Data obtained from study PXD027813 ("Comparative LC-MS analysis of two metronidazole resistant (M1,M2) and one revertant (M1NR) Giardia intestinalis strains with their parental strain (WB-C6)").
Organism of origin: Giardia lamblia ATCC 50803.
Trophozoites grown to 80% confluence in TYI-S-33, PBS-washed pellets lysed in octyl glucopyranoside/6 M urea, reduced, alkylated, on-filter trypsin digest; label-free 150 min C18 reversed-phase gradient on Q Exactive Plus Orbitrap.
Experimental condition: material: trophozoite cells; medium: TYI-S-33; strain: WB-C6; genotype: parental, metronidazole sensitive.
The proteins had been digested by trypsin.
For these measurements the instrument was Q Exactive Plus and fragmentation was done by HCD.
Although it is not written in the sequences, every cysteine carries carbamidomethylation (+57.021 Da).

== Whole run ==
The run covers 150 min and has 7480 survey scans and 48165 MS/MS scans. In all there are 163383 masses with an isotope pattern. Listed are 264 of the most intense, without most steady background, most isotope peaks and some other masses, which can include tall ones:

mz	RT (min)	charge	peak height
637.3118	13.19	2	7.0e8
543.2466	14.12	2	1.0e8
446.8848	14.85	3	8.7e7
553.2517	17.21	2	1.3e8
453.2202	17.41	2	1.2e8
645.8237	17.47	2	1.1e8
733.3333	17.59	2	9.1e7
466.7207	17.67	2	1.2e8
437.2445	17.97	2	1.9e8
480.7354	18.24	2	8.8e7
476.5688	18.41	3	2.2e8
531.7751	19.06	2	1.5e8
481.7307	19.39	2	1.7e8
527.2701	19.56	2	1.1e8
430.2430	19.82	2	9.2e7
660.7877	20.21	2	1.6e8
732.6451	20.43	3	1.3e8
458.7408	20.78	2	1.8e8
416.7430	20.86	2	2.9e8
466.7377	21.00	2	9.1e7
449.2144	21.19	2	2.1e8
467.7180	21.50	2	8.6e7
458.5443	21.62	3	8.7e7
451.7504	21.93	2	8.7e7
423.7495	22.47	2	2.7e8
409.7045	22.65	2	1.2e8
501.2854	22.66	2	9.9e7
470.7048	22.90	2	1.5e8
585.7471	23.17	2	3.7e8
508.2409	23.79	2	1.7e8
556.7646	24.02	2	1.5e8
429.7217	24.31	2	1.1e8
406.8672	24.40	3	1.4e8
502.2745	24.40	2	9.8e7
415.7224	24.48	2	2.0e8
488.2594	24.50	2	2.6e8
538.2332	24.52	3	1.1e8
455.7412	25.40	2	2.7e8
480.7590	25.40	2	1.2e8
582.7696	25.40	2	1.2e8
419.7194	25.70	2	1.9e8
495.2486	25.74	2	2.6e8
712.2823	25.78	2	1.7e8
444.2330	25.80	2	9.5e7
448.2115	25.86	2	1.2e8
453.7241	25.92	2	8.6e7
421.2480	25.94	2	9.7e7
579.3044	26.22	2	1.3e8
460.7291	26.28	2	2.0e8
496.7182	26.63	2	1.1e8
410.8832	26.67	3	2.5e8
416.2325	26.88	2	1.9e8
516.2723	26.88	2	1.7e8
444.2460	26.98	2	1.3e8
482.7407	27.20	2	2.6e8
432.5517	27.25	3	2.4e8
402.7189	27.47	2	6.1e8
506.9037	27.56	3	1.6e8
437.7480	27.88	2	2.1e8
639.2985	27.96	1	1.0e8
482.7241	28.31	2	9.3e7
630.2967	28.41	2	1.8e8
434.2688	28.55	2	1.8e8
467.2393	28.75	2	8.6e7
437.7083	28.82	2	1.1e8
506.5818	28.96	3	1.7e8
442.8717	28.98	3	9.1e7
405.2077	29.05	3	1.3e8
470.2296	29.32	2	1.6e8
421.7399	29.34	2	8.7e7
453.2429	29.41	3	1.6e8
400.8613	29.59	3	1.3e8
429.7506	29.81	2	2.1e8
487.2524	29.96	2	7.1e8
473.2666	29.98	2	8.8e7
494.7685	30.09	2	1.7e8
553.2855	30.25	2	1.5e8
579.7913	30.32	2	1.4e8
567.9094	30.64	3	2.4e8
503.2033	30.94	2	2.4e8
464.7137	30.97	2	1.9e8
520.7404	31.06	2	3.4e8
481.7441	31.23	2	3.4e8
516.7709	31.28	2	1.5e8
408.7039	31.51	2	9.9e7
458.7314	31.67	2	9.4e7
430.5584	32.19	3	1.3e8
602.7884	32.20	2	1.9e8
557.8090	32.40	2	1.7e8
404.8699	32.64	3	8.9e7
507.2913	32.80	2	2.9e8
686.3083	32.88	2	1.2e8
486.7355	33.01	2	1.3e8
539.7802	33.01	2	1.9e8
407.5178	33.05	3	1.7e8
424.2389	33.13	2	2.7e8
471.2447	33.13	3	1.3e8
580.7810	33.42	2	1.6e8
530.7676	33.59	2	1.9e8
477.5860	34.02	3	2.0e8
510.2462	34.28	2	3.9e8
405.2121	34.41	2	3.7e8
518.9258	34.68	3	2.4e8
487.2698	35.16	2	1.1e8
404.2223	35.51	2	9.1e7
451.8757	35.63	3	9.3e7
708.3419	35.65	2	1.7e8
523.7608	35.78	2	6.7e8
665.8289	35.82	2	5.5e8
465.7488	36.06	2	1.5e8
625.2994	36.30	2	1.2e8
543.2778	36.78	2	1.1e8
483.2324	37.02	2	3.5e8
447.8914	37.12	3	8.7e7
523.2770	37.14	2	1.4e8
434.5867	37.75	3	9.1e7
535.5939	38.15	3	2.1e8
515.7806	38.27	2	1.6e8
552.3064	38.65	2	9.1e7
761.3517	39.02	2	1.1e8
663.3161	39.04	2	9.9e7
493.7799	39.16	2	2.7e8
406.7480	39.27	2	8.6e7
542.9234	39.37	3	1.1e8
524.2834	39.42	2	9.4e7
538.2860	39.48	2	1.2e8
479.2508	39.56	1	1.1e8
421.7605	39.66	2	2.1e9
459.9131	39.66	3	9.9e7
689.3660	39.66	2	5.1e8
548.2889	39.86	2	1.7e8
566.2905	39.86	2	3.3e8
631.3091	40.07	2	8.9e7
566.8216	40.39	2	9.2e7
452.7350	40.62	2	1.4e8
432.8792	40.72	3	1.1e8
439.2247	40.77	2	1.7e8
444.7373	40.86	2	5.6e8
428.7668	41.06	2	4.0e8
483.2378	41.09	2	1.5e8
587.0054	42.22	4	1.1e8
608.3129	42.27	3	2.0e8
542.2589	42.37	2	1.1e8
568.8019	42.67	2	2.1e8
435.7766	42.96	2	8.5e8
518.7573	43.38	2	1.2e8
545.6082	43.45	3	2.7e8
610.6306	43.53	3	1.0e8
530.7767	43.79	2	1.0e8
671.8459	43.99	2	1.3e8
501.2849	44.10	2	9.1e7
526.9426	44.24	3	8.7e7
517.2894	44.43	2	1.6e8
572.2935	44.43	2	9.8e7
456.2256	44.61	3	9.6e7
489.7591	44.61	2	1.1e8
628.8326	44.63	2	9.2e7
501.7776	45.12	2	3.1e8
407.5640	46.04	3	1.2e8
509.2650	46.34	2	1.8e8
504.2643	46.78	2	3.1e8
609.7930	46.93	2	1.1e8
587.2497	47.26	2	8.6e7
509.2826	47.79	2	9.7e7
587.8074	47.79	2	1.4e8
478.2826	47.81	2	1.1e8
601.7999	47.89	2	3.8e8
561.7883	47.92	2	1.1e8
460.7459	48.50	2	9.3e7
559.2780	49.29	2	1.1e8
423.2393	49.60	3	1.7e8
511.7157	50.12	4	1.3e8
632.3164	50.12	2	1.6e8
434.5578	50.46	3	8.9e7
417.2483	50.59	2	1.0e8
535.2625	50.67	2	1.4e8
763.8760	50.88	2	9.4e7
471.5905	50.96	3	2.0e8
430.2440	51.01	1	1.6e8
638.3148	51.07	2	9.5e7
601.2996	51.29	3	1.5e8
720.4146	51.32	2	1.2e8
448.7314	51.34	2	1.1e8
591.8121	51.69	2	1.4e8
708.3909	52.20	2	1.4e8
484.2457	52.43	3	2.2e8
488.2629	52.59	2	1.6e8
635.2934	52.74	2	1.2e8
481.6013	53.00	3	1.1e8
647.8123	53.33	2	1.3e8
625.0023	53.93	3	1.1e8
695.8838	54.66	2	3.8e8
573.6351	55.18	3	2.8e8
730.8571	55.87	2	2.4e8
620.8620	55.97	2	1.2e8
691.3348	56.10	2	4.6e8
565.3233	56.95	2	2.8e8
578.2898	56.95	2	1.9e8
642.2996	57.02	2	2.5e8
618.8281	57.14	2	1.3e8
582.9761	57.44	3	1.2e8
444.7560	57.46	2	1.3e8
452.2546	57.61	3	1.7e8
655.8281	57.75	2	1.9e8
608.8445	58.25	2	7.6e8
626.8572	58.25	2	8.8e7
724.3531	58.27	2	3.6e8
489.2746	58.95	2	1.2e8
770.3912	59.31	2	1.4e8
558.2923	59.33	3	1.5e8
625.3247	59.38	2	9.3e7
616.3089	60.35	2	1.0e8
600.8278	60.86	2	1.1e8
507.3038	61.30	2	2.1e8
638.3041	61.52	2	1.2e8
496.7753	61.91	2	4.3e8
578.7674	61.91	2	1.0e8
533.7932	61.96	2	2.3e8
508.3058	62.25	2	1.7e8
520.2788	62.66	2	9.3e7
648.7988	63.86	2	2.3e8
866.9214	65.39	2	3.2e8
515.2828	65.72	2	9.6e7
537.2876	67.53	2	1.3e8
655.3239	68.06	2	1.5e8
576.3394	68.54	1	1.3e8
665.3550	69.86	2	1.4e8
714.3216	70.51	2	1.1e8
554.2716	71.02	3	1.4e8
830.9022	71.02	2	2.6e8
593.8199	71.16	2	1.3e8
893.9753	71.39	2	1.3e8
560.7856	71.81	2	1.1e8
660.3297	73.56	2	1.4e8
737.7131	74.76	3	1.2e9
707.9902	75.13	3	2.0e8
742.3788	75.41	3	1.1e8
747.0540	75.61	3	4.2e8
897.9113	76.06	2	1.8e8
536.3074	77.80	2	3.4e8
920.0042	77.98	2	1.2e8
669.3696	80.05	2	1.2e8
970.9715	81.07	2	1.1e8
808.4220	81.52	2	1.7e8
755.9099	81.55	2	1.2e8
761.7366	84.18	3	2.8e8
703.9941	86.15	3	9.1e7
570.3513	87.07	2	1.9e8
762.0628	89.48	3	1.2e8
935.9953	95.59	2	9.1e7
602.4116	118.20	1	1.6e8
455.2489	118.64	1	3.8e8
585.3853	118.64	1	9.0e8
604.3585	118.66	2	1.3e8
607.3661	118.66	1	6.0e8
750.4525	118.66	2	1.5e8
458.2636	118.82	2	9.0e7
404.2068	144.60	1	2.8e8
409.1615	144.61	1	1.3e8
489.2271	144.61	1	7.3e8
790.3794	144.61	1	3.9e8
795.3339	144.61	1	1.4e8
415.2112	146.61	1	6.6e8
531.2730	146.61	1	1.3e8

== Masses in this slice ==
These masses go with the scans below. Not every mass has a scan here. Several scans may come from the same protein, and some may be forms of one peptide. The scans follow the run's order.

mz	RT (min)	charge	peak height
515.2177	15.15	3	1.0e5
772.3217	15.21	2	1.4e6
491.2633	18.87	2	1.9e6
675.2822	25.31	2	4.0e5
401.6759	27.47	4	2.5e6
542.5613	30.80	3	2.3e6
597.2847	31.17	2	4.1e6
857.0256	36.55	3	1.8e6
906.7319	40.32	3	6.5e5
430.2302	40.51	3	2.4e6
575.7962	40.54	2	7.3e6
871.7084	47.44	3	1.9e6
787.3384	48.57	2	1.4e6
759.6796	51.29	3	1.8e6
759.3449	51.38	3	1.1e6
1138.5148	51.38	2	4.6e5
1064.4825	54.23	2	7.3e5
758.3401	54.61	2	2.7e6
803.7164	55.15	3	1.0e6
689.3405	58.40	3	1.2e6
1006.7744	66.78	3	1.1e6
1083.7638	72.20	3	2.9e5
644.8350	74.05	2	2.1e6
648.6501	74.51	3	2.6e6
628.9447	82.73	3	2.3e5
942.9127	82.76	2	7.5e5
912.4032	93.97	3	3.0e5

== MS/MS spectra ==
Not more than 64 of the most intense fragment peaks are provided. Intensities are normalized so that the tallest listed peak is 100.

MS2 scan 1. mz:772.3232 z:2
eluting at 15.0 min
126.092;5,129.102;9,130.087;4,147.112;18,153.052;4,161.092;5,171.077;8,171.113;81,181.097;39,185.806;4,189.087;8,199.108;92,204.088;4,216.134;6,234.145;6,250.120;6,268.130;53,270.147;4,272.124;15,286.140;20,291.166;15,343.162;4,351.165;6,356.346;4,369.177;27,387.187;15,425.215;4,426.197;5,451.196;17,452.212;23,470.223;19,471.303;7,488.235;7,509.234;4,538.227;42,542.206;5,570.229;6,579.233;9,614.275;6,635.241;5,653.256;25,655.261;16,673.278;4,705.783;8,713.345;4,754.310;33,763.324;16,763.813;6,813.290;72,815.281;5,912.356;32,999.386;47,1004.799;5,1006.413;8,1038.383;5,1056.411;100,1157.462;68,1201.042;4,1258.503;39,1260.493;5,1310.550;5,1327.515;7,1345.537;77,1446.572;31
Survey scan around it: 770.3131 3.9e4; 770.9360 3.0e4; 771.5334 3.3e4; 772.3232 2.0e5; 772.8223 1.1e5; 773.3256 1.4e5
Possible identities:
1. PTSTTGSVCDSCGSK, confident
Annotated peaks: 1056.41 -> y(10), 199.11 -> b(2), 171.11 -> a(2), 1345.54 -> y(13), 813.29 -> y(7), 1157.46 -> y(11), 268.13 -> b(3)-H2O, 999.39 -> y(9), 538.23 -> y(5), 181.10 -> b(2)-H2O, 1258.50 -> y(12), 912.36 -> y(8), 1446.57 -> y(14), 369.18 -> b(4)-H2O, 653.26 -> y(6), 286.14 -> b(3), 470.22 -> b(5)-H2O, 147.11 -> y(1), 451.20 -> y(4), 763.32 -> prec-H2O++, 387.19 -> b(4), 291.17 -> y(3), 579.23 -> y(11)++, 129.10 -> y(1)-H2O, 171.08 -> internal TS-H2O, 189.09 -> internal TS, 1006.41 -> b(10), 488.24 -> b(5), 1327.52 -> y(13)-H2O, 570.23 -> y(11)-H2O++, 763.81 -> prec-NH3++, 234.15 -> y(2), 216.13 -> y(2)-H2O, 614.28 -> b(7)-H2O, 161.09 -> internal TS-CO, 635.24 -> y(6)-H2O, 713.35 -> b(8)-H2O, 673.28 -> y(13)++, 130.09 -> y(1)-NH3

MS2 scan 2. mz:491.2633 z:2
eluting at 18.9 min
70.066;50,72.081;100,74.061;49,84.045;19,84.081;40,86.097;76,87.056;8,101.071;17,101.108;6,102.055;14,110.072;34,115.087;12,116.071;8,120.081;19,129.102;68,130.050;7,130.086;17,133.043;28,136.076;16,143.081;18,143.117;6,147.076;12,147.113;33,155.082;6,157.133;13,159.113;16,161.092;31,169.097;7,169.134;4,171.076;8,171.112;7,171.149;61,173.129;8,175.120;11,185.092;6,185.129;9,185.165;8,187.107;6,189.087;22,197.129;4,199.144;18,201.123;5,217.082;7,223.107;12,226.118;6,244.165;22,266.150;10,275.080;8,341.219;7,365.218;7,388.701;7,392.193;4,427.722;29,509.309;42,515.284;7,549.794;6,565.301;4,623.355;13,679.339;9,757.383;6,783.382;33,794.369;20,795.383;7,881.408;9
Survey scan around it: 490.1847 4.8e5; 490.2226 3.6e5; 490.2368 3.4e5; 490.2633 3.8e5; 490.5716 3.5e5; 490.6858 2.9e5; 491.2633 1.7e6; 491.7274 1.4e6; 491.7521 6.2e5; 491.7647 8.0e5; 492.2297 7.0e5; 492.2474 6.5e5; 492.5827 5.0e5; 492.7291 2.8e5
Possible identities:
1. VVCNPPAPK, confident
Annotated peaks: 72.08 -> Imm-V, 129.10 -> y(1)-H2O, 171.15 -> a(2), 70.07 -> Imm-P, 509.31 -> y(5), 84.08 -> Imm-K-NH3, 147.11 -> y(1), 783.38 -> y(7), 133.04 -> Imm-C(cam), 244.17 -> y(2), 199.14 -> b(2), 130.09 -> y(1)-NH3, 623.36 -> y(6), 266.15 -> internal PPA, 87.06 -> Imm-N, 101.11 -> Imm-K, 392.19 -> y(7)++

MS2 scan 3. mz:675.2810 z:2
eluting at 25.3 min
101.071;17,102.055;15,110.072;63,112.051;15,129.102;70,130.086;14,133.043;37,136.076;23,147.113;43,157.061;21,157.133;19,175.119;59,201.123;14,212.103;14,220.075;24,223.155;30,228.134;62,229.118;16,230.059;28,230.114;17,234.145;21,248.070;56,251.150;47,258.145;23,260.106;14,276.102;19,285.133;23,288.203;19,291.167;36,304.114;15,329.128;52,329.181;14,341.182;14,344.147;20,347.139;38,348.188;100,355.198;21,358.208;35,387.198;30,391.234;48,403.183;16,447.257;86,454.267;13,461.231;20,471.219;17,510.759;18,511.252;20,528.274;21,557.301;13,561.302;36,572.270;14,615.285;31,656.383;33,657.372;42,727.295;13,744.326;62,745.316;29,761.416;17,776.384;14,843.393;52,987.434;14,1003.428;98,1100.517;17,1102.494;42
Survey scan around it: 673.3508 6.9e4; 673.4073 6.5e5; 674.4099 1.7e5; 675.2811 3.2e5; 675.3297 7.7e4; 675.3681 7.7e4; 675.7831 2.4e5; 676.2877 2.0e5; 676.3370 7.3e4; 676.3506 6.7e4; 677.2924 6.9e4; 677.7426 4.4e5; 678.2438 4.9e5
Possible identities:
1. CSVCVENNPDR, confident
Annotated peaks: 1003.43 -> y(8), 744.33 -> y(6), 175.12 -> y(1), 248.07 -> b(2), 843.39 -> y(7), 329.13 -> b(3)-H2O, 1102.49 -> y(9), 347.14 -> b(3), 133.04 -> a(1), 615.29 -> y(5), 387.20 -> y(3), 230.06 -> b(2)-H2O, 220.08 -> a(2), 102.06 -> Imm-E, 727.30 -> y(6)-NH3

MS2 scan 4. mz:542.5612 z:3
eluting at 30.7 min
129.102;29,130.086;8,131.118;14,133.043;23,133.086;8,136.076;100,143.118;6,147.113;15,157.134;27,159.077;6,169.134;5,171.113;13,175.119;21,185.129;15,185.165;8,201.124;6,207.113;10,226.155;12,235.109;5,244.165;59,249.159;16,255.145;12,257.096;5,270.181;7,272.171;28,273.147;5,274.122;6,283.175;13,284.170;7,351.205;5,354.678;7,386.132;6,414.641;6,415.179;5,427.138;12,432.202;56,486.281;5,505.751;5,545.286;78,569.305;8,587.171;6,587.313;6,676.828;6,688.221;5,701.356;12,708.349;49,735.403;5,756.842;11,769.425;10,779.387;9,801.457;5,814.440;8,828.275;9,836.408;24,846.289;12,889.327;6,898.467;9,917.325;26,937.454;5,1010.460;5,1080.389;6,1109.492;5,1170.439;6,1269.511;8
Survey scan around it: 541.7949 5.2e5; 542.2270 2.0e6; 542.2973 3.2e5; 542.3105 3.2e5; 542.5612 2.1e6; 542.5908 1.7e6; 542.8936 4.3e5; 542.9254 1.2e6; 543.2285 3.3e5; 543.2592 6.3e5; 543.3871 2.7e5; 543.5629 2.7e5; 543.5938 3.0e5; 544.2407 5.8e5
Possible identities:
1. CEHCTTGAYLCPR isolated at M+1, confident
Annotated peaks: 136.08 -> Imm-Y, 545.29 -> y(4), 432.20 -> y(3), 708.35 -> y(5), 272.17 -> y(2), 917.33 -> b(8), 836.41 -> y(7), 133.04 -> a(1), 175.12 -> y(1), 846.29 -> b(7), 255.15 -> y(2)-NH3, 427.14 -> b(3), 207.11 -> internal AY-CO, 779.39 -> y(6), 828.28 -> b(7)-H2O, 354.68 -> y(5)++, 159.08 -> internal TG, 386.13 -> b(6)-H2O++, 274.12 -> internal LC, 889.33 -> a(8), 414.64 -> b(7)-H2O++, 1080.39 -> b(9), 587.17 -> b(4), 273.15 -> y(4)++, 688.22 -> b(5), 415.18 -> y(3)-NH3, 937.45 -> y(8), 235.11 -> internal AY

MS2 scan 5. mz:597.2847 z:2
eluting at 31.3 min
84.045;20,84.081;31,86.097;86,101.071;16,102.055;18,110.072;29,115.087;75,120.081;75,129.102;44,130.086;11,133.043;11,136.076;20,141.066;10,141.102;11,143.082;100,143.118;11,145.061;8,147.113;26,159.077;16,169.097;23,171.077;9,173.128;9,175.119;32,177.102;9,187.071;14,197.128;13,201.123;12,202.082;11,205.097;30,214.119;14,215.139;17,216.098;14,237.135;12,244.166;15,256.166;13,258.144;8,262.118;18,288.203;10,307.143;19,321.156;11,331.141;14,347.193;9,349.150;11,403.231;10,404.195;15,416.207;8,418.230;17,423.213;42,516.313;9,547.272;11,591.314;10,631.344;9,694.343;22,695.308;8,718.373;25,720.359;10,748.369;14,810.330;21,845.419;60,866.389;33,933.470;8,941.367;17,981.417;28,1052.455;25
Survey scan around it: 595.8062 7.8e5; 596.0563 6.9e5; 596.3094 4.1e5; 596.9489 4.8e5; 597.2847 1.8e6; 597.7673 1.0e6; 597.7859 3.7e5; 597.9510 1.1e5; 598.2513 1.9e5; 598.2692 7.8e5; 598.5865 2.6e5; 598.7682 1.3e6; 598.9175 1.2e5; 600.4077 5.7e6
Possible identities:
1. FGGSPGSTVCPK, confident
Annotated peaks: 120.08 -> Imm-F, 845.42 -> y(8), 129.10 -> y(1)-H2O, 423.21 -> y(8)++, 84.08 -> Imm-K-NH3, 205.10 -> b(2), 147.11 -> y(1), 262.12 -> b(3), 404.20 -> y(3), 244.17 -> y(2), 748.37 -> y(7), 331.14 -> b(4)-H2O, 130.09 -> y(1)-NH3, 321.16 -> a(4), 349.15 -> b(4), 133.04 -> Imm-C(cam), 202.08 -> internal GGS, 177.10 -> a(2)

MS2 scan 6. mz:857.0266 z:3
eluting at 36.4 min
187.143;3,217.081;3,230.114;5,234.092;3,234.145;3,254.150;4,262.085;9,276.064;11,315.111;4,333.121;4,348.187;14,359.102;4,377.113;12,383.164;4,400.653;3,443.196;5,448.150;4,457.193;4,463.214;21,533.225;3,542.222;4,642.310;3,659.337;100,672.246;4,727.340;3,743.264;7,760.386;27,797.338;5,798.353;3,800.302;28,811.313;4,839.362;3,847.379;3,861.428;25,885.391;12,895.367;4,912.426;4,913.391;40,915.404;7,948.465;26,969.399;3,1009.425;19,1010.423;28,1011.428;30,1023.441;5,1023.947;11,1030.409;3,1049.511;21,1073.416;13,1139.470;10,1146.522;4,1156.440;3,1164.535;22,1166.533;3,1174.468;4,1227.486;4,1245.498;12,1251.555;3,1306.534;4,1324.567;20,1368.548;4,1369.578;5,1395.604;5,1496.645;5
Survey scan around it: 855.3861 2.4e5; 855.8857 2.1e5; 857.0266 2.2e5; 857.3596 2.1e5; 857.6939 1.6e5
Possible identities:
1. GSHTCEAGICTACDTSTTPVDNSK, confident
Annotated peaks: 659.34 -> y(6), 913.39 -> b(9), 800.30 -> b(8), 760.39 -> y(7), 948.47 -> y(9), 861.43 -> y(8), 1164.54 -> y(11), 463.21 -> y(4), 1049.51 -> y(10), 1324.57 -> y(12), 348.19 -> y(3), 1073.42 -> b(10), 885.39 -> y(16)++, 377.11 -> internal CDT, 1245.50 -> b(12), 276.06 -> internal CD, 262.09 -> internal TC, 743.26 -> b(7), 1395.60 -> y(13), 1496.65 -> y(14), 1306.53 -> y(12)-H2O, 811.31 -> b(15)++, 895.37 -> b(9)-H2O, 457.19 -> b(9)++, 333.12 -> internal CTA, 448.15 -> internal TACD, 1227.49 -> b(12)-H2O, 1146.52 -> y(11)-H2O, 1174.47 -> b(11), 383.16 -> b(4), 315.11 -> internal CTA-H2O, 359.10 -> internal CDT-H2O, 672.25 -> b(6), 217.08 -> internal DT, 400.65 -> b(8)++, 234.15 -> y(2), 234.09 -> internal TC-CO, 1156.44 -> b(11)-H2O, 642.31 -> y(6)-NH3

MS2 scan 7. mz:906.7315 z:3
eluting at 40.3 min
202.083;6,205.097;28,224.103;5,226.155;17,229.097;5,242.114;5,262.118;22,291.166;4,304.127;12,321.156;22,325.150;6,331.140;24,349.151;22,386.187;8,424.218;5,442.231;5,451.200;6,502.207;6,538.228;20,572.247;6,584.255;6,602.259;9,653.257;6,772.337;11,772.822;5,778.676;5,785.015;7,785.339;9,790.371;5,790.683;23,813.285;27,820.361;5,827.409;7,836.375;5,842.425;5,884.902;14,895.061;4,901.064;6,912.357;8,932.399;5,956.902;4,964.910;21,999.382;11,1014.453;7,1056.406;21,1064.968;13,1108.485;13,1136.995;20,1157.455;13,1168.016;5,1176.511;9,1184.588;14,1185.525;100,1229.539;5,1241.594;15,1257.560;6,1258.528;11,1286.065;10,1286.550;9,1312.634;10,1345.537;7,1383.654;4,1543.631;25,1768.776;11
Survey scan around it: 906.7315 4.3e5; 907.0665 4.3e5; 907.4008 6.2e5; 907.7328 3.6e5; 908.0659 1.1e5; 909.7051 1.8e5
Relative to scan 1, this peptide measures about 1174.54 Da heavier. The peaks in common include scan 1's y(5), y(6), y(7), y(8), y(9), y(10), y(11) and y(13).
Possible identities:
1. FGGSPGSTVCPKPTSTTGSVCDSCGSK, confident
Annotated peaks: 1185.53 -> y(23)++, 205.10 -> b(2), 813.29 -> y(7), 1543.63 -> y(15), 331.14 -> b(4)-H2O, 349.15 -> b(4), 262.12 -> b(3), 321.16 -> a(4), 1056.41 -> y(10), 964.91 -> y(18)++, 1137.00 -> y(22)++, 538.23 -> y(5), 226.16 -> internal PK, 884.90 -> y(17)++, 1064.97 -> y(20)++, 1108.49 -> y(21)++, 1157.46 -> y(11), 999.38 -> y(9), 1768.78 -> y(17), 1286.07 -> y(26)++, 602.26 -> internal PGSTVC, 1286.55 -> b(26)++, 1176.51 -> y(23)-H2O++, 912.36 -> y(8), 386.19 -> internal CPK, 1345.54 -> y(13), 1014.45 -> y(19)++, 653.26 -> y(6), 451.20 -> y(4), 202.08 -> internal GGS, 1257.56 -> y(25)++, 572.25 -> b(7)-H2O, 901.06 -> prec-NH3+++, 836.38 -> y(16)++, 442.23 -> internal PGSTV, 242.11 -> internal GSP, 790.37 -> b(9), 224.10 -> internal GSP-H2O, 932.40 -> b(10)-H2O, 291.17 -> y(3)

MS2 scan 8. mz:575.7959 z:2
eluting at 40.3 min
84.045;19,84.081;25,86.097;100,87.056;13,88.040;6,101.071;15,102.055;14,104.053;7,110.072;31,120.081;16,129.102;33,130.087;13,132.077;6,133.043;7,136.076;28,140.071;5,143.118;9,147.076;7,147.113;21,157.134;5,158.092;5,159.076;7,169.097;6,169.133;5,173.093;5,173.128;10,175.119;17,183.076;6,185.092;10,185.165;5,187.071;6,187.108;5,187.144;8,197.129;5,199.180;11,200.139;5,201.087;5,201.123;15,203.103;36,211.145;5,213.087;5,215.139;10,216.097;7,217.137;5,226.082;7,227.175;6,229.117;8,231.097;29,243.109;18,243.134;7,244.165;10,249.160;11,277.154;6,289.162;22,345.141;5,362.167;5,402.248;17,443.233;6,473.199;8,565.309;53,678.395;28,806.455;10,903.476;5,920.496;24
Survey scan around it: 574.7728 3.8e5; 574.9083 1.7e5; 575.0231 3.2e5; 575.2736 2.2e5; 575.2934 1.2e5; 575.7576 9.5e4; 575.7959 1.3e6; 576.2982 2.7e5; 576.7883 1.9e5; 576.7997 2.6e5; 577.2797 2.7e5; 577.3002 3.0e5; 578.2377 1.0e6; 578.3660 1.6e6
Possible identities:
1. TENQIYLGGR, confident
Annotated peaks: 86.10 -> Imm-L/I, 565.31 -> y(5), 203.10 -> a(2), 231.10 -> b(2), 136.08 -> Imm-Y, 678.40 -> y(6), 920.50 -> y(8), 289.16 -> y(3), 84.05 -> Imm-E-H2O, 243.11 -> internal NQ, 175.12 -> y(1), 402.25 -> y(4), 101.07 -> Imm-Q, 102.06 -> Imm-E, 87.06 -> Imm-N, 249.16 -> internal IY-CO, 806.46 -> y(7), 473.20 -> b(4), 277.15 -> internal IY, 158.09 -> y(1)-NH3, 345.14 -> b(3), 213.09 -> b(2)-H2O, 903.48 -> y(8)-NH3

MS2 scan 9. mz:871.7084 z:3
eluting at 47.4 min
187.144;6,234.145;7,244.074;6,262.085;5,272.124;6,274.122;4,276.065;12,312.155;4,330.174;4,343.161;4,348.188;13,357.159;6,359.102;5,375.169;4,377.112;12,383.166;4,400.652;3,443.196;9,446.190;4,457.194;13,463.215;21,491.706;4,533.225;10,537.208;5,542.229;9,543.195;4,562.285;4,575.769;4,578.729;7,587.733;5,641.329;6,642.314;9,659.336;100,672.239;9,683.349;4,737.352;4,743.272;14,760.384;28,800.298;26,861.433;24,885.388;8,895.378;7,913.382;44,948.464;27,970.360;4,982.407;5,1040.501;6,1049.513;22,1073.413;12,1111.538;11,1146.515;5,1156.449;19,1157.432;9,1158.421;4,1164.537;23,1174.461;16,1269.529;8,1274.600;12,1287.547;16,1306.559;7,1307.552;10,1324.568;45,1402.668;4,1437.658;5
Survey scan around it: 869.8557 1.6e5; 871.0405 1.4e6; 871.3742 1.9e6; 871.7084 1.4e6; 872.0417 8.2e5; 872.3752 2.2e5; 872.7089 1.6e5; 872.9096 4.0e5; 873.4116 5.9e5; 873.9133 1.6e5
Possible identities:
1. GSHTCEAGICTICDTSTTPVDNSK isolated at M+2, confident
Annotated peaks: 659.34 -> y(6), 1324.57 -> y(12), 913.38 -> b(9), 760.38 -> y(7), 948.46 -> y(9), 800.30 -> b(8), 861.43 -> y(8), 1164.54 -> y(11), 1049.51 -> y(10), 463.22 -> y(4), 1156.45 -> b(11)-H2O, 1287.55 -> b(12), 1174.46 -> b(11), 743.27 -> b(7), 348.19 -> y(3), 457.19 -> b(9)++, 1073.41 -> b(10), 276.07 -> internal CD, 377.11 -> internal CDT, 1307.55 -> y(12)-NH3, 642.31 -> y(6)-NH3, 672.24 -> b(6), 1269.53 -> b(12)-H2O, 885.39 -> a(9), 578.73 -> b(11)-H2O++, 895.38 -> b(9)-H2O, 234.15 -> y(2), 1306.56 -> y(12)-H2O, 641.33 -> y(6)-H2O, 244.07 -> internal TC-H2O, 357.16 -> internal ICT-H2O, 537.21 -> b(10)++, 262.09 -> internal TC, 1437.66 -> y(13), 359.10 -> internal CDT-H2O, 587.73 -> b(11)++, 375.17 -> internal ICT, 383.17 -> b(4), 274.12 -> internal IC, 330.17 -> y(6)++, 312.16 -> internal PVD, 562.29 -> y(5), 543.20 -> b(5), 446.19 -> y(4)-NH3, 400.65 -> b(8)++

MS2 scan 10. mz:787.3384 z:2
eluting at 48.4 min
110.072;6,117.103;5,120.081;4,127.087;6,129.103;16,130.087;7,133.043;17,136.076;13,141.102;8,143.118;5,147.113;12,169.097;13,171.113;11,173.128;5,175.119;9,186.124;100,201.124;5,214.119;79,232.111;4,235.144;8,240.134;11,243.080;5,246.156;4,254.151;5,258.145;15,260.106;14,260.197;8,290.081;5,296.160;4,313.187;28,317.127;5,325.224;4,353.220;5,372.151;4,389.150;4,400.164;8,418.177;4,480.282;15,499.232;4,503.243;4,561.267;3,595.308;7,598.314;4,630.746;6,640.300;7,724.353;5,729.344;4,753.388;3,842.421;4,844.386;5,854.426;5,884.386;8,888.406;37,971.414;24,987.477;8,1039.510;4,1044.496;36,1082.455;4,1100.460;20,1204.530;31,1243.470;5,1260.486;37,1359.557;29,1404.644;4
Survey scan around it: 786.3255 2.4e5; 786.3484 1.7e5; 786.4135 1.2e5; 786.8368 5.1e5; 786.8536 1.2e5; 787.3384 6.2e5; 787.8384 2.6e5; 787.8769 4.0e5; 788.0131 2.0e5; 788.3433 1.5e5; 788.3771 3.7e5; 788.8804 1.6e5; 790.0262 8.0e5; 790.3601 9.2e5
Possible identities:
1. NVVCESCEDGYLK isolated at M+1, confident
Annotated peaks: 186.12 -> a(2), 214.12 -> b(2), 1260.49 -> y(10), 1359.56 -> y(11), 313.19 -> b(3), 971.41 -> y(8), 1100.46 -> y(9), 133.04 -> Imm-C(cam), 129.10 -> y(1)-H2O, 480.28 -> y(4), 260.11 -> internal VC, 136.08 -> Imm-Y, 147.11 -> y(1), 260.20 -> y(2), 884.39 -> y(7), 130.09 -> y(1)-NH3, 595.31 -> y(5), 630.75 -> y(10)++, 724.35 -> y(6), 290.08 -> internal CE, 1243.47 -> y(10)-NH3, 1082.46 -> y(9)-H2O, 296.16 -> b(3)-NH3, 232.11 -> internal VC-CO, 389.15 -> internal VCE

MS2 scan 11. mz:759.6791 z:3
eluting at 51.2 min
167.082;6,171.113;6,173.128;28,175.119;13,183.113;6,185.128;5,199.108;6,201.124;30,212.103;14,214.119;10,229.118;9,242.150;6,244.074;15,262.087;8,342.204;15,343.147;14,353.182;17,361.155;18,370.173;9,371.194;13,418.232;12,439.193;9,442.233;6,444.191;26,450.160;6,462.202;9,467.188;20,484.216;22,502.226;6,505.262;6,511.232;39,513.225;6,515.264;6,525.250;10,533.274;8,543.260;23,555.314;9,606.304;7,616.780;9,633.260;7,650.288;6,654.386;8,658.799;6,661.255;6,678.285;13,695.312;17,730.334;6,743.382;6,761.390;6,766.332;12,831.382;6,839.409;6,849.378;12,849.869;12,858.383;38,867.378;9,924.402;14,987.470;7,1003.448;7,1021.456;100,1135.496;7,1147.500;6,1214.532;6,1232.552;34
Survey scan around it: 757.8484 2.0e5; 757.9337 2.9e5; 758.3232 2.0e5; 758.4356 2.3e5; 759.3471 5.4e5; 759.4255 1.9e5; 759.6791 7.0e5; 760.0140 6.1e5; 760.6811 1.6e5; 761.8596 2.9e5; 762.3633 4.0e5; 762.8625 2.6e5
Possible identities:
1. SICTVPTGNNPNPGTCTGCIR isolated at M+1, confident
Annotated peaks: 1021.46 -> y(9), 511.23 -> y(9)++, 858.38 -> y(16)++, 1232.55 -> y(11), 201.12 -> b(2), 173.13 -> a(2), 444.19 -> b(4)-H2O, 543.26 -> b(5)-H2O, 484.22 -> internal PTGNN, 361.16 -> b(3), 244.07 -> internal CT-H2O, 212.10 -> internal NP, 924.40 -> y(8), 343.15 -> b(3)-H2O, 175.12 -> y(1), 849.38 -> y(7)-H2O, 766.33 -> y(6), 849.87 -> y(16)-NH3++, 616.78 -> y(11)++, 370.17 -> internal PTGN, 462.20 -> b(4), 867.38 -> y(7), 262.09 -> internal CT, 606.30 -> y(5), 1135.50 -> y(10), 1003.45 -> y(9)-H2O, 502.23 -> y(9)-H2O++, 171.11 -> internal PT-CO, 730.33 -> y(20)+++, 1214.53 -> y(11)-H2O, 183.11 -> b(2)-H2O, 199.11 -> internal PT

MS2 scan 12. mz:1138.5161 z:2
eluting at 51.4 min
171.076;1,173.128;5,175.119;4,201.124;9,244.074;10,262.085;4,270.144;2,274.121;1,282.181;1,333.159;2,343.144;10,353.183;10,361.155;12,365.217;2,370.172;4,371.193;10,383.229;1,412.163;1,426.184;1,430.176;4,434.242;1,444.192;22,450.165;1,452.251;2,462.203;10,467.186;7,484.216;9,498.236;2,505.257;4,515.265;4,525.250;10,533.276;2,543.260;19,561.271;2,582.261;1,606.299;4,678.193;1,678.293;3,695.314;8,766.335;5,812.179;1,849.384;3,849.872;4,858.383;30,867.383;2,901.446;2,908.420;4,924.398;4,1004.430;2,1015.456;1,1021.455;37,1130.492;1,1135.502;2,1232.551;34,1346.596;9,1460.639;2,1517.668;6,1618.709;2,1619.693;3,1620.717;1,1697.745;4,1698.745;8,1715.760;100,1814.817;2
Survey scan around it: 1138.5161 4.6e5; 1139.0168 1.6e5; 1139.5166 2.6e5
Possible identities:
1. SICTVPTGNNPNPGTCTGCIR, confident
Annotated peaks: 1715.76 -> y(16), 1021.46 -> y(9), 1232.55 -> y(11), 858.38 -> y(16)++, 444.19 -> b(4)-H2O, 543.26 -> b(5)-H2O, 361.16 -> b(3), 343.14 -> b(3)-H2O, 462.20 -> b(4), 244.07 -> internal CT-H2O, 484.22 -> internal PTGNN, 1346.60 -> y(12), 201.12 -> b(2), 1698.75 -> y(16)-NH3, 1517.67 -> y(14), 766.34 -> y(6), 173.13 -> a(2), 1697.75 -> y(16)-H2O, 505.26 -> y(4), 262.09 -> internal CT, 175.12 -> y(1), 370.17 -> internal PTGN, 924.40 -> y(8), 849.87 -> y(16)-NH3++, 606.30 -> y(5), 533.28 -> a(5), 1135.50 -> y(10), 1618.71 -> y(15), 1814.82 -> y(17), 333.16 -> a(3), 867.38 -> y(7), 1004.43 -> y(9)-NH3, 1460.64 -> y(13), 561.27 -> b(5), 274.12 -> internal IC

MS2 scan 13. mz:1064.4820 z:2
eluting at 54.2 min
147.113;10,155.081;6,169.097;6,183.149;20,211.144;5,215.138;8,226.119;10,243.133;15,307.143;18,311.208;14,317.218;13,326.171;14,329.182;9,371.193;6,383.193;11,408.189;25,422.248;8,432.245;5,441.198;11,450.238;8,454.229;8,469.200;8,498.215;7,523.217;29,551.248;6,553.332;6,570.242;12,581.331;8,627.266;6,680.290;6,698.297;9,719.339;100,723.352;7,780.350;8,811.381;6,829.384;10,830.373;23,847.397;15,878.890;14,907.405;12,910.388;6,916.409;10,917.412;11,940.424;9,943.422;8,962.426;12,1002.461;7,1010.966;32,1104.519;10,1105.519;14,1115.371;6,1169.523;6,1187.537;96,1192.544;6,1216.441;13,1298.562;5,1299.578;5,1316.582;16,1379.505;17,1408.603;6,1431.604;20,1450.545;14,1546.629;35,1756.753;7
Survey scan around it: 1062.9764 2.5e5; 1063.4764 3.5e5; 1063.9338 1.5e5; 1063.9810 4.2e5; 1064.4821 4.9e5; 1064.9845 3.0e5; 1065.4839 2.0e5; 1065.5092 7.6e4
Possible identities:
1. LEAGPIDDEPQDQPVDTCK isolated at M+1, confident
Annotated peaks: 719.34 -> y(6), 1187.54 -> y(10), 1546.63 -> y(13), 523.22 -> y(4), 408.19 -> y(3), 1431.60 -> y(12), 183.15 -> internal PI-CO, 307.14 -> y(2), 1316.58 -> y(11), 847.40 -> y(7), 243.13 -> b(2), 878.89 -> y(15)++, 326.17 -> internal PID, 570.24 -> internal PIDDE, 907.41 -> y(16)++, 962.43 -> y(8), 441.20 -> internal PIDD, 383.19 -> internal GPID, 147.11 -> y(1), 829.38 -> y(7)-H2O, 226.12 -> internal PQ, 940.42 -> b(9), 469.20 -> internal PQDQ, 215.14 -> a(2), 581.33 -> b(6), 450.24 -> b(5)-H2O, 1756.75 -> y(15), 371.19 -> b(4), 553.33 -> a(6), 155.08 -> internal GP, 1169.52 -> y(10)-H2O, 811.38 -> b(8), 1298.56 -> y(11)-H2O, 211.14 -> internal PI

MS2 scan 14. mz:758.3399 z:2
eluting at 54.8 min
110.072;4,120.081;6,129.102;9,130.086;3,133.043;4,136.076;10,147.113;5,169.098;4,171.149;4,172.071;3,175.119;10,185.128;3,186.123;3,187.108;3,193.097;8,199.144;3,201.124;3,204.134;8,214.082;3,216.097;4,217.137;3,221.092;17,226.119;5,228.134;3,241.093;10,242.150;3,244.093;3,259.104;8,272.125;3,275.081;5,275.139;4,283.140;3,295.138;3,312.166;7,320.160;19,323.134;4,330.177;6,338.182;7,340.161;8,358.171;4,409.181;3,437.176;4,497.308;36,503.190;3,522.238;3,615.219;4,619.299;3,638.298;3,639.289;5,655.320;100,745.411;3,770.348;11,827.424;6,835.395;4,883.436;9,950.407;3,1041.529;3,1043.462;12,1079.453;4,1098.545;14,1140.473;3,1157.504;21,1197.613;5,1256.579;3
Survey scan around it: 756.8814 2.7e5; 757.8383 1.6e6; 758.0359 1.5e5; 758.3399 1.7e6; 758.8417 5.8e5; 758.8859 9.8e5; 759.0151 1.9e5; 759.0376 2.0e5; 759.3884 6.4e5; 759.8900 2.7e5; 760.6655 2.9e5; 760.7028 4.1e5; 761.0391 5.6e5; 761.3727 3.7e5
Possible identities:
1. GGGSVNCLDPGYYR isolated at M+1, confident
Annotated peaks: 655.32 -> y(5), 1157.50 -> y(9), 221.09 -> internal GY, 1043.46 -> y(8), 770.35 -> y(6), 241.09 -> b(4)-H2O, 136.08 -> Imm-Y, 175.12 -> y(1), 883.44 -> y(7), 259.10 -> b(4), 193.10 -> internal GY-CO, 340.16 -> b(5)-H2O, 338.18 -> y(2), 330.18 -> a(5), 275.08 -> internal NC, 133.04 -> Imm-C(cam), 615.22 -> b(7)-NH3, 358.17 -> b(5), 169.10 -> internal SV-H2O, 638.30 -> y(5)-NH3, 1256.58 -> y(10), 172.07 -> b(3), 503.19 -> internal NCLD, 1140.47 -> y(9)-NH3, 187.11 -> internal SV, 522.24 -> y(8)++

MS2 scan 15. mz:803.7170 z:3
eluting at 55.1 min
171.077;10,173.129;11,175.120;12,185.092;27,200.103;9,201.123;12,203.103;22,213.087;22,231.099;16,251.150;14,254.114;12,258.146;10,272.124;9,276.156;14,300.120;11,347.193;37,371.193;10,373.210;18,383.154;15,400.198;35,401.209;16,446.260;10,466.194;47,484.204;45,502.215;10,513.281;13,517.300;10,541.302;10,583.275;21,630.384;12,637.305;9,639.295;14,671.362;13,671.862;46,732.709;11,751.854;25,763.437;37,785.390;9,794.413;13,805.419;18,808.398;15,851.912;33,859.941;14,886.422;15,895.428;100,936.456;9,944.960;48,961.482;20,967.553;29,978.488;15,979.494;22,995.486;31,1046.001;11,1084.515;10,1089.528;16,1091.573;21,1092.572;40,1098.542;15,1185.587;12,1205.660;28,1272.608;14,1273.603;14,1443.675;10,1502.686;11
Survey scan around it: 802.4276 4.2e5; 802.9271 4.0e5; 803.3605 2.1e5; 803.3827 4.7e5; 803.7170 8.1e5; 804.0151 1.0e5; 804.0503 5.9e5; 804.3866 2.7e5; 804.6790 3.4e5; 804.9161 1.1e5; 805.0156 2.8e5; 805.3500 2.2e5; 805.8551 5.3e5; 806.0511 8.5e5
Possible identities:
1. ETSTTVSSLTESSHSEDIAVAEK isolated at M+1, confident
Annotated peaks: 895.43 -> y(17)++, 944.96 -> y(18)++, 347.19 -> y(3), 851.91 -> y(16)++, 995.49 -> y(19)++, 751.85 -> y(14)++, 203.10 -> a(2), 213.09 -> b(2)-H2O, 961.48 -> y(9), 373.21 -> y(7)++, 231.10 -> b(2), 1089.53 -> y(21)++, 1098.54 -> y(10), 886.42 -> y(17)-H2O++, 808.40 -> y(15)++, 1273.60 -> y(12) isotope, 276.16 -> y(2), 1272.61 -> y(12), 201.12 -> internal TV, 630.38 -> y(6), 1185.59 -> y(11), 300.12 -> b(3)-H2O, 173.13 -> internal TV-CO, 1502.69 -> y(14), 1046.00 -> y(20)++, 258.15 -> y(2)-H2O, 446.26 -> y(4), 517.30 -> y(5), 371.19 -> internal AVAE, 502.22 -> b(5)-H2O, 936.46 -> y(18)-NH3++

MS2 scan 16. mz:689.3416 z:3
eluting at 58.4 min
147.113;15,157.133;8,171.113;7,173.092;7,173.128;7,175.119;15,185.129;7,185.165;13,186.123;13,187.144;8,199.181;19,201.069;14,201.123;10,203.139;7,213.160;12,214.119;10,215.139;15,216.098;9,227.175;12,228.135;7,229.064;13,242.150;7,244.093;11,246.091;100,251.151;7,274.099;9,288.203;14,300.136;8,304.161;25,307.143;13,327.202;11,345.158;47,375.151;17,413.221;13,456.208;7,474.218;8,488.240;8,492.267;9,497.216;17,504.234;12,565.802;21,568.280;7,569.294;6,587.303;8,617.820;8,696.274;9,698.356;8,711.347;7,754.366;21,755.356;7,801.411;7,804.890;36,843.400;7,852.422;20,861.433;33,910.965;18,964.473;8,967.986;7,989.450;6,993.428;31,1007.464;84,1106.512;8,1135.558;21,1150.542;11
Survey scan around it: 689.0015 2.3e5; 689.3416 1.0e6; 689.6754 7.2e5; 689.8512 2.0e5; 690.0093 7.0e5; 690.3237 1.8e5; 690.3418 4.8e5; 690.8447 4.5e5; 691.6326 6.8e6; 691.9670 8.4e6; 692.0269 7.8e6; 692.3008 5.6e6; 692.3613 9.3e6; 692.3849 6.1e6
Possible identities:
1. MNVLTSADVKPTLCTQCK, confident
Annotated peaks: 246.09 -> b(2), 1007.46 -> y(8), 345.16 -> b(3), 804.89 -> y(14)++, 861.43 -> y(15)++, 1135.56 -> y(9), 754.37 -> y(13)++, 852.42 -> y(15)-H2O++, 910.97 -> y(16)++, 375.15 -> internal TSAD, 215.14 -> internal LT, 147.11 -> y(1), 229.06 -> b(2)-NH3, 307.14 -> y(2), 185.17 -> internal VL-CO, 186.12 -> internal NV-CO, 213.16 -> internal VL, 504.23 -> y(8)++, 327.20 -> internal NVL, 214.12 -> internal NV, 696.27 -> y(5), 617.82 -> y(10)++, 187.14 -> internal LT-CO, 568.28 -> y(9)++, 967.99 -> y(17)++, 989.45 -> y(8)-H2O

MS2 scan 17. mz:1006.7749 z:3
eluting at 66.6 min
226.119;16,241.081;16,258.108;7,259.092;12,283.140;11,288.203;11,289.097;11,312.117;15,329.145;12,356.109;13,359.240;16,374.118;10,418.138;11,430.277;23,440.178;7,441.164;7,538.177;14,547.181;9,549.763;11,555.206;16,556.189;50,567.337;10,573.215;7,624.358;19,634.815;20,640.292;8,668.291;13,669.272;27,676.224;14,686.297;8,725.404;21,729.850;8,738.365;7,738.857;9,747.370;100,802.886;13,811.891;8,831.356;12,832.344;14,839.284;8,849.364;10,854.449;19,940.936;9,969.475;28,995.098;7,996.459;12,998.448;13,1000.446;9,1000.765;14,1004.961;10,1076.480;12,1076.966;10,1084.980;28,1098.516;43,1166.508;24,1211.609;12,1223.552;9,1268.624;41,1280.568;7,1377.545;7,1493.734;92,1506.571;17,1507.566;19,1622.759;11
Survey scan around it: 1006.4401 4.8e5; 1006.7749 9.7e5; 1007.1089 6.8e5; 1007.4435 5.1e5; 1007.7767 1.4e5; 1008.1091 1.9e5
Possible identities:
1. QAEEDLYCQEEEPQGLEDETGHAALR isolated at M+1, confident
Annotated peaks: 747.37 -> y(14)++, 1493.73 -> y(14), 556.19 -> b(5)-NH3, 1098.52 -> y(10), 1268.62 -> y(12), 969.48 -> y(9), 1084.98 -> y(19)++, 669.27 -> b(6)-NH3, 1166.51 -> y(20)++, 430.28 -> y(4), 725.40 -> y(7), 634.82 -> y(12)++, 854.45 -> y(8), 624.36 -> y(6), 1507.57 -> b(12)-NH3, 1506.57 -> b(12)-H2O, 359.24 -> y(3), 241.08 -> internal EE-H2O, 555.21 -> b(5)-H2O, 226.12 -> internal PQ, 312.12 -> b(3)-NH3, 1000.77 -> prec-NH3+++, 832.34 -> b(7)-NH3, 356.11 -> internal EED-H2O, 668.29 -> b(6)-H2O, 802.89 -> y(15)-H2O++, 1211.61 -> y(11), 329.15 -> b(3), 831.36 -> b(7)-H2O, 259.09 -> internal EE, 996.46 -> y(18)-NH3++, 283.14 -> internal PQG, 418.14 -> internal CQE, 288.20 -> y(2), 549.76 -> y(10)++, 289.10 -> internal CQ, 849.36 -> b(7), 567.34 -> y(5), 374.12 -> internal EED, 1004.96 -> y(18)++, 1000.45 -> prec-H2O+++, 547.18 -> internal CQEE, 940.94 -> y(17)++, 738.86 -> y(14)-NH3++, 686.30 -> b(6), 640.29 -> internal PQGLED, 811.89 -> y(15)++, 441.16 -> b(4)-NH3, 1280.57 -> y(22)++, 258.11 -> internal QE, 440.18 -> b(4)-H2O, 573.22 -> b(5), 738.37 -> y(14)-H2O++

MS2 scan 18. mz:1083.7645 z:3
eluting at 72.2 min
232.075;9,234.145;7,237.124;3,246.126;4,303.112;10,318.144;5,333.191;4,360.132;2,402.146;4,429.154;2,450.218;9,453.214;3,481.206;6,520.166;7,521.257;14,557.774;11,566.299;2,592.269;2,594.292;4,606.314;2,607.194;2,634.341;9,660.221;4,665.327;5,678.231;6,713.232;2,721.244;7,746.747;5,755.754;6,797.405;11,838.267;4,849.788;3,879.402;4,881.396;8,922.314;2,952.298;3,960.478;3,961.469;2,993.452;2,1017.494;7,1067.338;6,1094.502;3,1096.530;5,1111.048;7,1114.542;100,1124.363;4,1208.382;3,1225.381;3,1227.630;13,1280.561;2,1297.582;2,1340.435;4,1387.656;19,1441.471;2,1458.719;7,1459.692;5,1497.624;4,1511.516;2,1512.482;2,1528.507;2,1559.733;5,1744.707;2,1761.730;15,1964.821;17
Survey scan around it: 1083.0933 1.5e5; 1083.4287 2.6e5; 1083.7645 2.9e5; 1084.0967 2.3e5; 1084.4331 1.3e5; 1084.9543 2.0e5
Possible identities:
1. CAAGCSACNDGTDTSCTACLPGYYIASESK isolated at M+2, confident
Annotated peaks: 1114.54 -> y(10), 1387.66 -> y(12), 521.26 -> y(5), 1227.63 -> y(11), 557.77 -> y(10)++, 797.41 -> y(7), 303.11 -> b(3), 634.34 -> y(6), 232.08 -> b(2), 450.22 -> y(4), 234.15 -> y(2), 1458.72 -> y(13), 1017.49 -> y(9), 520.17 -> b(5), 678.23 -> b(7), 1067.34 -> b(10), 481.21 -> internal PGYY, 318.14 -> internal PGY, 665.33 -> internal PGYYIA, 1096.53 -> y(10)-H2O, 1559.73 -> y(14), 1340.44 -> b(13), 838.27 -> b(8), 594.29 -> internal PGYYI, 660.22 -> b(7)-H2O, 1124.36 -> b(11), 960.48 -> y(8), 1208.38 -> b(12)-NH3, 952.30 -> b(9), 1225.38 -> b(12), 1441.47 -> b(14), 607.19 -> b(6), 1528.51 -> b(15), 360.13 -> b(4)

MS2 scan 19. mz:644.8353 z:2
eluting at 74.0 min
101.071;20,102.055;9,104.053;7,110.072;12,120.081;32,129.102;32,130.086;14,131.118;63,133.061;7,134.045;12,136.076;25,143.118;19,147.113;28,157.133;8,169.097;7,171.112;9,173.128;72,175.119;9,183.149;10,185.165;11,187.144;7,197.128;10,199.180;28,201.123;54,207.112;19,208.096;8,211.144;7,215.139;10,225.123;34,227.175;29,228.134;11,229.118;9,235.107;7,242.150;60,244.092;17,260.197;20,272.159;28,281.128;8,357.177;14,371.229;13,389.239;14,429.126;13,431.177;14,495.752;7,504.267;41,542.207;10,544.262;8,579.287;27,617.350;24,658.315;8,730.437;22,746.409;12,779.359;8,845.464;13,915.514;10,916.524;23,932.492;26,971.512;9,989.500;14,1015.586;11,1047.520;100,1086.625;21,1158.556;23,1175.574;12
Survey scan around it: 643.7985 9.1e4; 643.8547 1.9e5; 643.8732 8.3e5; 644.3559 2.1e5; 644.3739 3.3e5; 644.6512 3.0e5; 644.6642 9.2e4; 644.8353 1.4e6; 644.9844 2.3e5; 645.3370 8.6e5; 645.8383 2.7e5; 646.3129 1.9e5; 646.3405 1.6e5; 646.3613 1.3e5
Possible identities:
1. IQDSDLIDELK, confident
Annotated peaks: 1047.52 -> y(9), 242.15 -> b(2), 504.27 -> y(4), 225.12 -> b(2)-NH3, 129.10 -> y(1)-H2O, 147.11 -> y(1), 579.29 -> y(10)-H2O++, 932.49 -> y(8), 617.35 -> y(5), 1158.56 -> y(10)-NH3, 730.44 -> y(6), 101.07 -> Imm-Q, 260.20 -> y(2), 357.18 -> b(3), 431.18 -> internal DSDL, 130.09 -> y(1)-NH3, 389.24 -> y(3), 845.46 -> y(7), 371.23 -> y(3)-H2O, 1175.57 -> y(10), 542.21 -> b(5)-NH3, 102.06 -> Imm-E

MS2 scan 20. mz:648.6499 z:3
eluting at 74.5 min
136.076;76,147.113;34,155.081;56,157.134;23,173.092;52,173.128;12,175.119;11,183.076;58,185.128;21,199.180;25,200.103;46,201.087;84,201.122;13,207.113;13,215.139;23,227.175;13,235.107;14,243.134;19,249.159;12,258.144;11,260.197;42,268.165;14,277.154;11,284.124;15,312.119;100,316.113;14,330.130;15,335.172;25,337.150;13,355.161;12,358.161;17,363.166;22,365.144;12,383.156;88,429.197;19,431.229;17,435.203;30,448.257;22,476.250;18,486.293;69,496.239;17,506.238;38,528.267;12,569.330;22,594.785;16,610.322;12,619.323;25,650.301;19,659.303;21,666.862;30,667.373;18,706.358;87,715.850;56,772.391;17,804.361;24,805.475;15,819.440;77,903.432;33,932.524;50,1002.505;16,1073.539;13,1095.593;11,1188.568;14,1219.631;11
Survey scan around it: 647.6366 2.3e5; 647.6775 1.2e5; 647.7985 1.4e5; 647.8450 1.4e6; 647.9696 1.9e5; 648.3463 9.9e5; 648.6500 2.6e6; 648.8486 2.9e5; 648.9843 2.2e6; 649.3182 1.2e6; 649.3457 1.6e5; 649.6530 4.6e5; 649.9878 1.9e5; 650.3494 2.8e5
Possible identities:
1. EAEAIIEDAVVHT[Phospho]PEIK, confident
Annotated peaks: 312.12 -> b(3)-H2O, 383.16 -> b(4)-H2O, 201.09 -> b(2), 486.29 -> y(4), 183.08 -> b(2)-H2O, 715.85 -> y(12)++, 173.09 -> a(2), 260.20 -> y(2), 147.11 -> y(1), 903.43 -> y(7), 666.86 -> y(12)-H3PO4++, 199.18 -> internal II-CO, 804.36 -> y(6), 157.13 -> internal AI-CO, 215.14 -> internal IE-CO, 569.33 -> y(5)-H3PO4, 185.13 -> internal AI, 659.30 -> y(11)++, 243.13 -> internal IE, 650.30 -> y(11)-H2O++, 429.20 -> internal IEDA, 358.16 -> internal IED, 772.39 -> y(13)++, 496.24 -> b(5)-H2O, 1002.51 -> y(8), 594.79 -> y(10)++, 330.13 -> b(3), 1188.57 -> y(10), 316.11 -> internal EDA, 227.18 -> internal II, 1073.54 -> y(9), 610.32 -> y(11)-H3PO4++, 528.27 -> y(9)-H2O++, 1219.63 -> y(11)-H3PO4

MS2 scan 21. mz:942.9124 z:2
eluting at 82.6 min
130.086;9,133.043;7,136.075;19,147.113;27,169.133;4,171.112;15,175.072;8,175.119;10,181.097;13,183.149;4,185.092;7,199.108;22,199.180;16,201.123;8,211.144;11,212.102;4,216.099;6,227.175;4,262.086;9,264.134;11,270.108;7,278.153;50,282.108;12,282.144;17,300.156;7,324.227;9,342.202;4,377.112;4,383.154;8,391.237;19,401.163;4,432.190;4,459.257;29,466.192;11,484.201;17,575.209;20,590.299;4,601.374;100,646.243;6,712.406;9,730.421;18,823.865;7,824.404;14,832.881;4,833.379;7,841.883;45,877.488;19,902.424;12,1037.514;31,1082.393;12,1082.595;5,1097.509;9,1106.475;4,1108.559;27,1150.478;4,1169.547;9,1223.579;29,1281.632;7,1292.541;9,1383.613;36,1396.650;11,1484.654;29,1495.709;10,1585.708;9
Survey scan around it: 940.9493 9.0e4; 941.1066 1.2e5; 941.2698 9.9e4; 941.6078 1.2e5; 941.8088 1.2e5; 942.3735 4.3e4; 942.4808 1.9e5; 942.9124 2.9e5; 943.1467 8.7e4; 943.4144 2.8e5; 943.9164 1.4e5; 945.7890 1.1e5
Possible identities:
1. DSPTTCDACFEPLIMK, confident
Annotated peaks: 601.37 -> y(5), 278.15 -> y(2), 841.88 -> y(14)++, 1383.61 -> y(11), 1037.51 -> y(8), 1223.58 -> y(10), 1484.65 -> y(12), 1108.56 -> y(9), 147.11 -> y(1), 199.11 -> internal PT, 575.21 -> internal PTTCD, 391.24 -> y(3), 877.49 -> y(7), 730.42 -> y(6), 484.20 -> b(5)-H2O, 282.14 -> internal PTT-H2O, 199.18 -> internal LI-CO, 171.11 -> internal PT-CO, 181.10 -> internal PT-H2O, 282.11 -> b(3)-H2O, 211.14 -> internal PL, 1585.71 -> y(13), 324.23 -> internal PLI, 130.09 -> y(1)-NH3, 262.09 -> internal TC, 712.41 -> y(6)-H2O, 175.07 -> a(2), 383.15 -> b(4)-H2O, 300.16 -> internal PTT, 185.09 -> internal SP, 133.04 -> Imm-C(cam), 833.38 -> y(14)-NH3++, 377.11 -> internal TCD, 227.18 -> internal LI, 832.88 -> y(14)-H2O++, 401.16 -> b(4), 183.15 -> internal PL-CO

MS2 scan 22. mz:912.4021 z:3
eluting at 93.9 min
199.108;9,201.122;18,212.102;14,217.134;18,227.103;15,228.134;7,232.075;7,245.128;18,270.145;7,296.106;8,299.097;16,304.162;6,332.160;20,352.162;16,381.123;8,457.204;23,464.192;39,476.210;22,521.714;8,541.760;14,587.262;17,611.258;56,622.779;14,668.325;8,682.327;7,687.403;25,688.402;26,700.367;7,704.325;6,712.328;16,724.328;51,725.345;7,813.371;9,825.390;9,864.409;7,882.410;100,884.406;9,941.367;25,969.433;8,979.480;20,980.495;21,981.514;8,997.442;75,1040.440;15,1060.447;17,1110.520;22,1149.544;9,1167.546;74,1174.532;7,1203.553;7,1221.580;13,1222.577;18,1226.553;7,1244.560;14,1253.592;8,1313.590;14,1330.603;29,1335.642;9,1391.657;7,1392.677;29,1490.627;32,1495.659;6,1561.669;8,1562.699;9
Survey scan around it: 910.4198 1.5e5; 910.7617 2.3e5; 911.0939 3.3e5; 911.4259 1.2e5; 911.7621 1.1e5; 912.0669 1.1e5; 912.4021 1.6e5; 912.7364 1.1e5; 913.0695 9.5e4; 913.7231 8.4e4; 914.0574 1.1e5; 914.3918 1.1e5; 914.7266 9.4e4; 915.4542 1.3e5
Possible identities:
1. NPSASPSATSCLACYGLDGTLFCER isolated at M+1, confident
Annotated peaks: 882.41 -> y(7), 997.44 -> y(8), 1167.55 -> y(10), 611.26 -> y(4), 464.19 -> y(3), 1490.63 -> y(12), 1330.60 -> y(11), 457.20 -> b(5), 1110.52 -> y(9), 1060.45 -> b(11), 712.33 -> b(8), 352.16 -> b(4)-H2O, 1313.59 -> y(11)-NH3, 1244.56 -> b(13), 212.10 -> b(2), 825.39 -> y(6), 813.37 -> b(9), 1149.54 -> y(10)-H2O, 1561.67 -> y(13), 381.12 -> internal CYG, 232.08 -> internal AC, 864.41 -> y(7)-H2O, 1226.55 -> b(13)-H2O, 304.16 -> y(2)

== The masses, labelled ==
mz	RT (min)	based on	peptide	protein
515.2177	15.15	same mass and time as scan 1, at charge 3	PTSTTGSVCDSCGSK	High cysteine membrane protein Group 3 (A0A644F4J6)
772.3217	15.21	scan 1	PTSTTGSVCDSCGSK	High cysteine membrane protein Group 3 (A0A644F4J6)
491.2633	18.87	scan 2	VVCNPPAPK	a variant or close relative of High cysteine membrane protein Group 3 (A0A644F4J6)
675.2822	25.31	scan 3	CSVCVENNPDR	High cysteine membrane protein Group 3 (A0A644F4J6)
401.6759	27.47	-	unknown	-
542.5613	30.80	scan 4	CEHCTTGAYLCPR isolated at M+1	High cysteine membrane protein Group 3 (A0A644F4J6)
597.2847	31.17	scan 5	FGGSPGSTVCPK	High cysteine membrane protein Group 3 (A0A644F4J6)
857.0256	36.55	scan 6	GSHTCEAGICTACDTSTTPVDNSK	a variant or close relative of High cysteine membrane protein Group 3 (A0A644F4J6)
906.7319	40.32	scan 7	FGGSPGSTVCPKPTSTTGSVCDSCGSK	High cysteine membrane protein Group 3 (A0A644F4J6)
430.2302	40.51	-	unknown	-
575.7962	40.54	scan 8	TENQIYLGGR	High cysteine membrane protein Group 3 (A0A644F4J6)
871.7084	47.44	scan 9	GSHTCEAGICTICDTSTTPVDNSK isolated at M+2	High cysteine membrane protein Group 3 (A0A644F4J6)
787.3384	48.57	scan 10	NVVCESCEDGYLK isolated at M+1	a variant or close relative of High cysteine membrane protein Group 3 (A0A644F4J6)
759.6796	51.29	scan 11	SICTVPTGNNPNPGTCTGCIR isolated at M+1	High cysteine membrane protein Group 3 (A0A644F4J6)
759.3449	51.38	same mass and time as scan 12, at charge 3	SICTVPTGNNPNPGTCTGCIR	High cysteine membrane protein Group 3 (A0A644F4J6)
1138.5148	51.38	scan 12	SICTVPTGNNPNPGTCTGCIR	High cysteine membrane protein Group 3 (A0A644F4J6)
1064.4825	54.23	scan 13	LEAGPIDDEPQDQPVDTCK isolated at M+1	PX domain-containing protein (A8B322)
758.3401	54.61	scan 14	GGGSVNCLDPGYYR isolated at M+1	High cysteine membrane protein Group 3 (A0A644F4J6)
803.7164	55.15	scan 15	ETSTTVSSLTESSHSEDIAVAEK isolated at M+1	PX domain-containing protein (A8B322)
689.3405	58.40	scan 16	MNVLTSADVKPTLCTQCK	High cysteine membrane protein Group 3 (A0A644F4J6)
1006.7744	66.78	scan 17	QAEEDLYCQEEEPQGLEDETGHAALR isolated at M+1	PX domain-containing protein (A8B322)
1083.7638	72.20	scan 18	CAAGCSACNDGTDTSCTACLPGYYIASESK isolated at M+2	High cysteine membrane protein Group 3 (A0A644F4J6)
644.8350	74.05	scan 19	IQDSDLIDELK	PX domain-containing protein (A8B322)
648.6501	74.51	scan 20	EAEAIIEDAVVHT[Phospho]PEIK	PX domain-containing protein (A8B322)
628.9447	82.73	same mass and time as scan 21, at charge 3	DSPTTCDACFEPLIMK	High cysteine membrane protein Group 3 (A0A644F4J6)
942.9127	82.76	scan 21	DSPTTCDACFEPLIMK	High cysteine membrane protein Group 3 (A0A644F4J6)
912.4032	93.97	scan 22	NPSASPSATSCLACYGLDGTLFCER isolated at M+1	High cysteine membrane protein Group 3 (A0A644F4J6)

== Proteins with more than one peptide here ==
- Scans 1, 2, 3, 4, 5, 6, 7, 8, 9, 10, 11, 12, 14, 16, 18, 21 and 22: 16 peptides of High cysteine membrane protein Group 3 (GL50803_00103943, A0A644F4J6) or of its close relatives.
- Scans 13, 15, 17, 19 and 20: 5 peptides of PX domain-containing protein (GL50803_0042357, A8B322). These scans cover residues 80-98, 346-362, 391-401, 537-562 and 726-748 of its 1025 residues.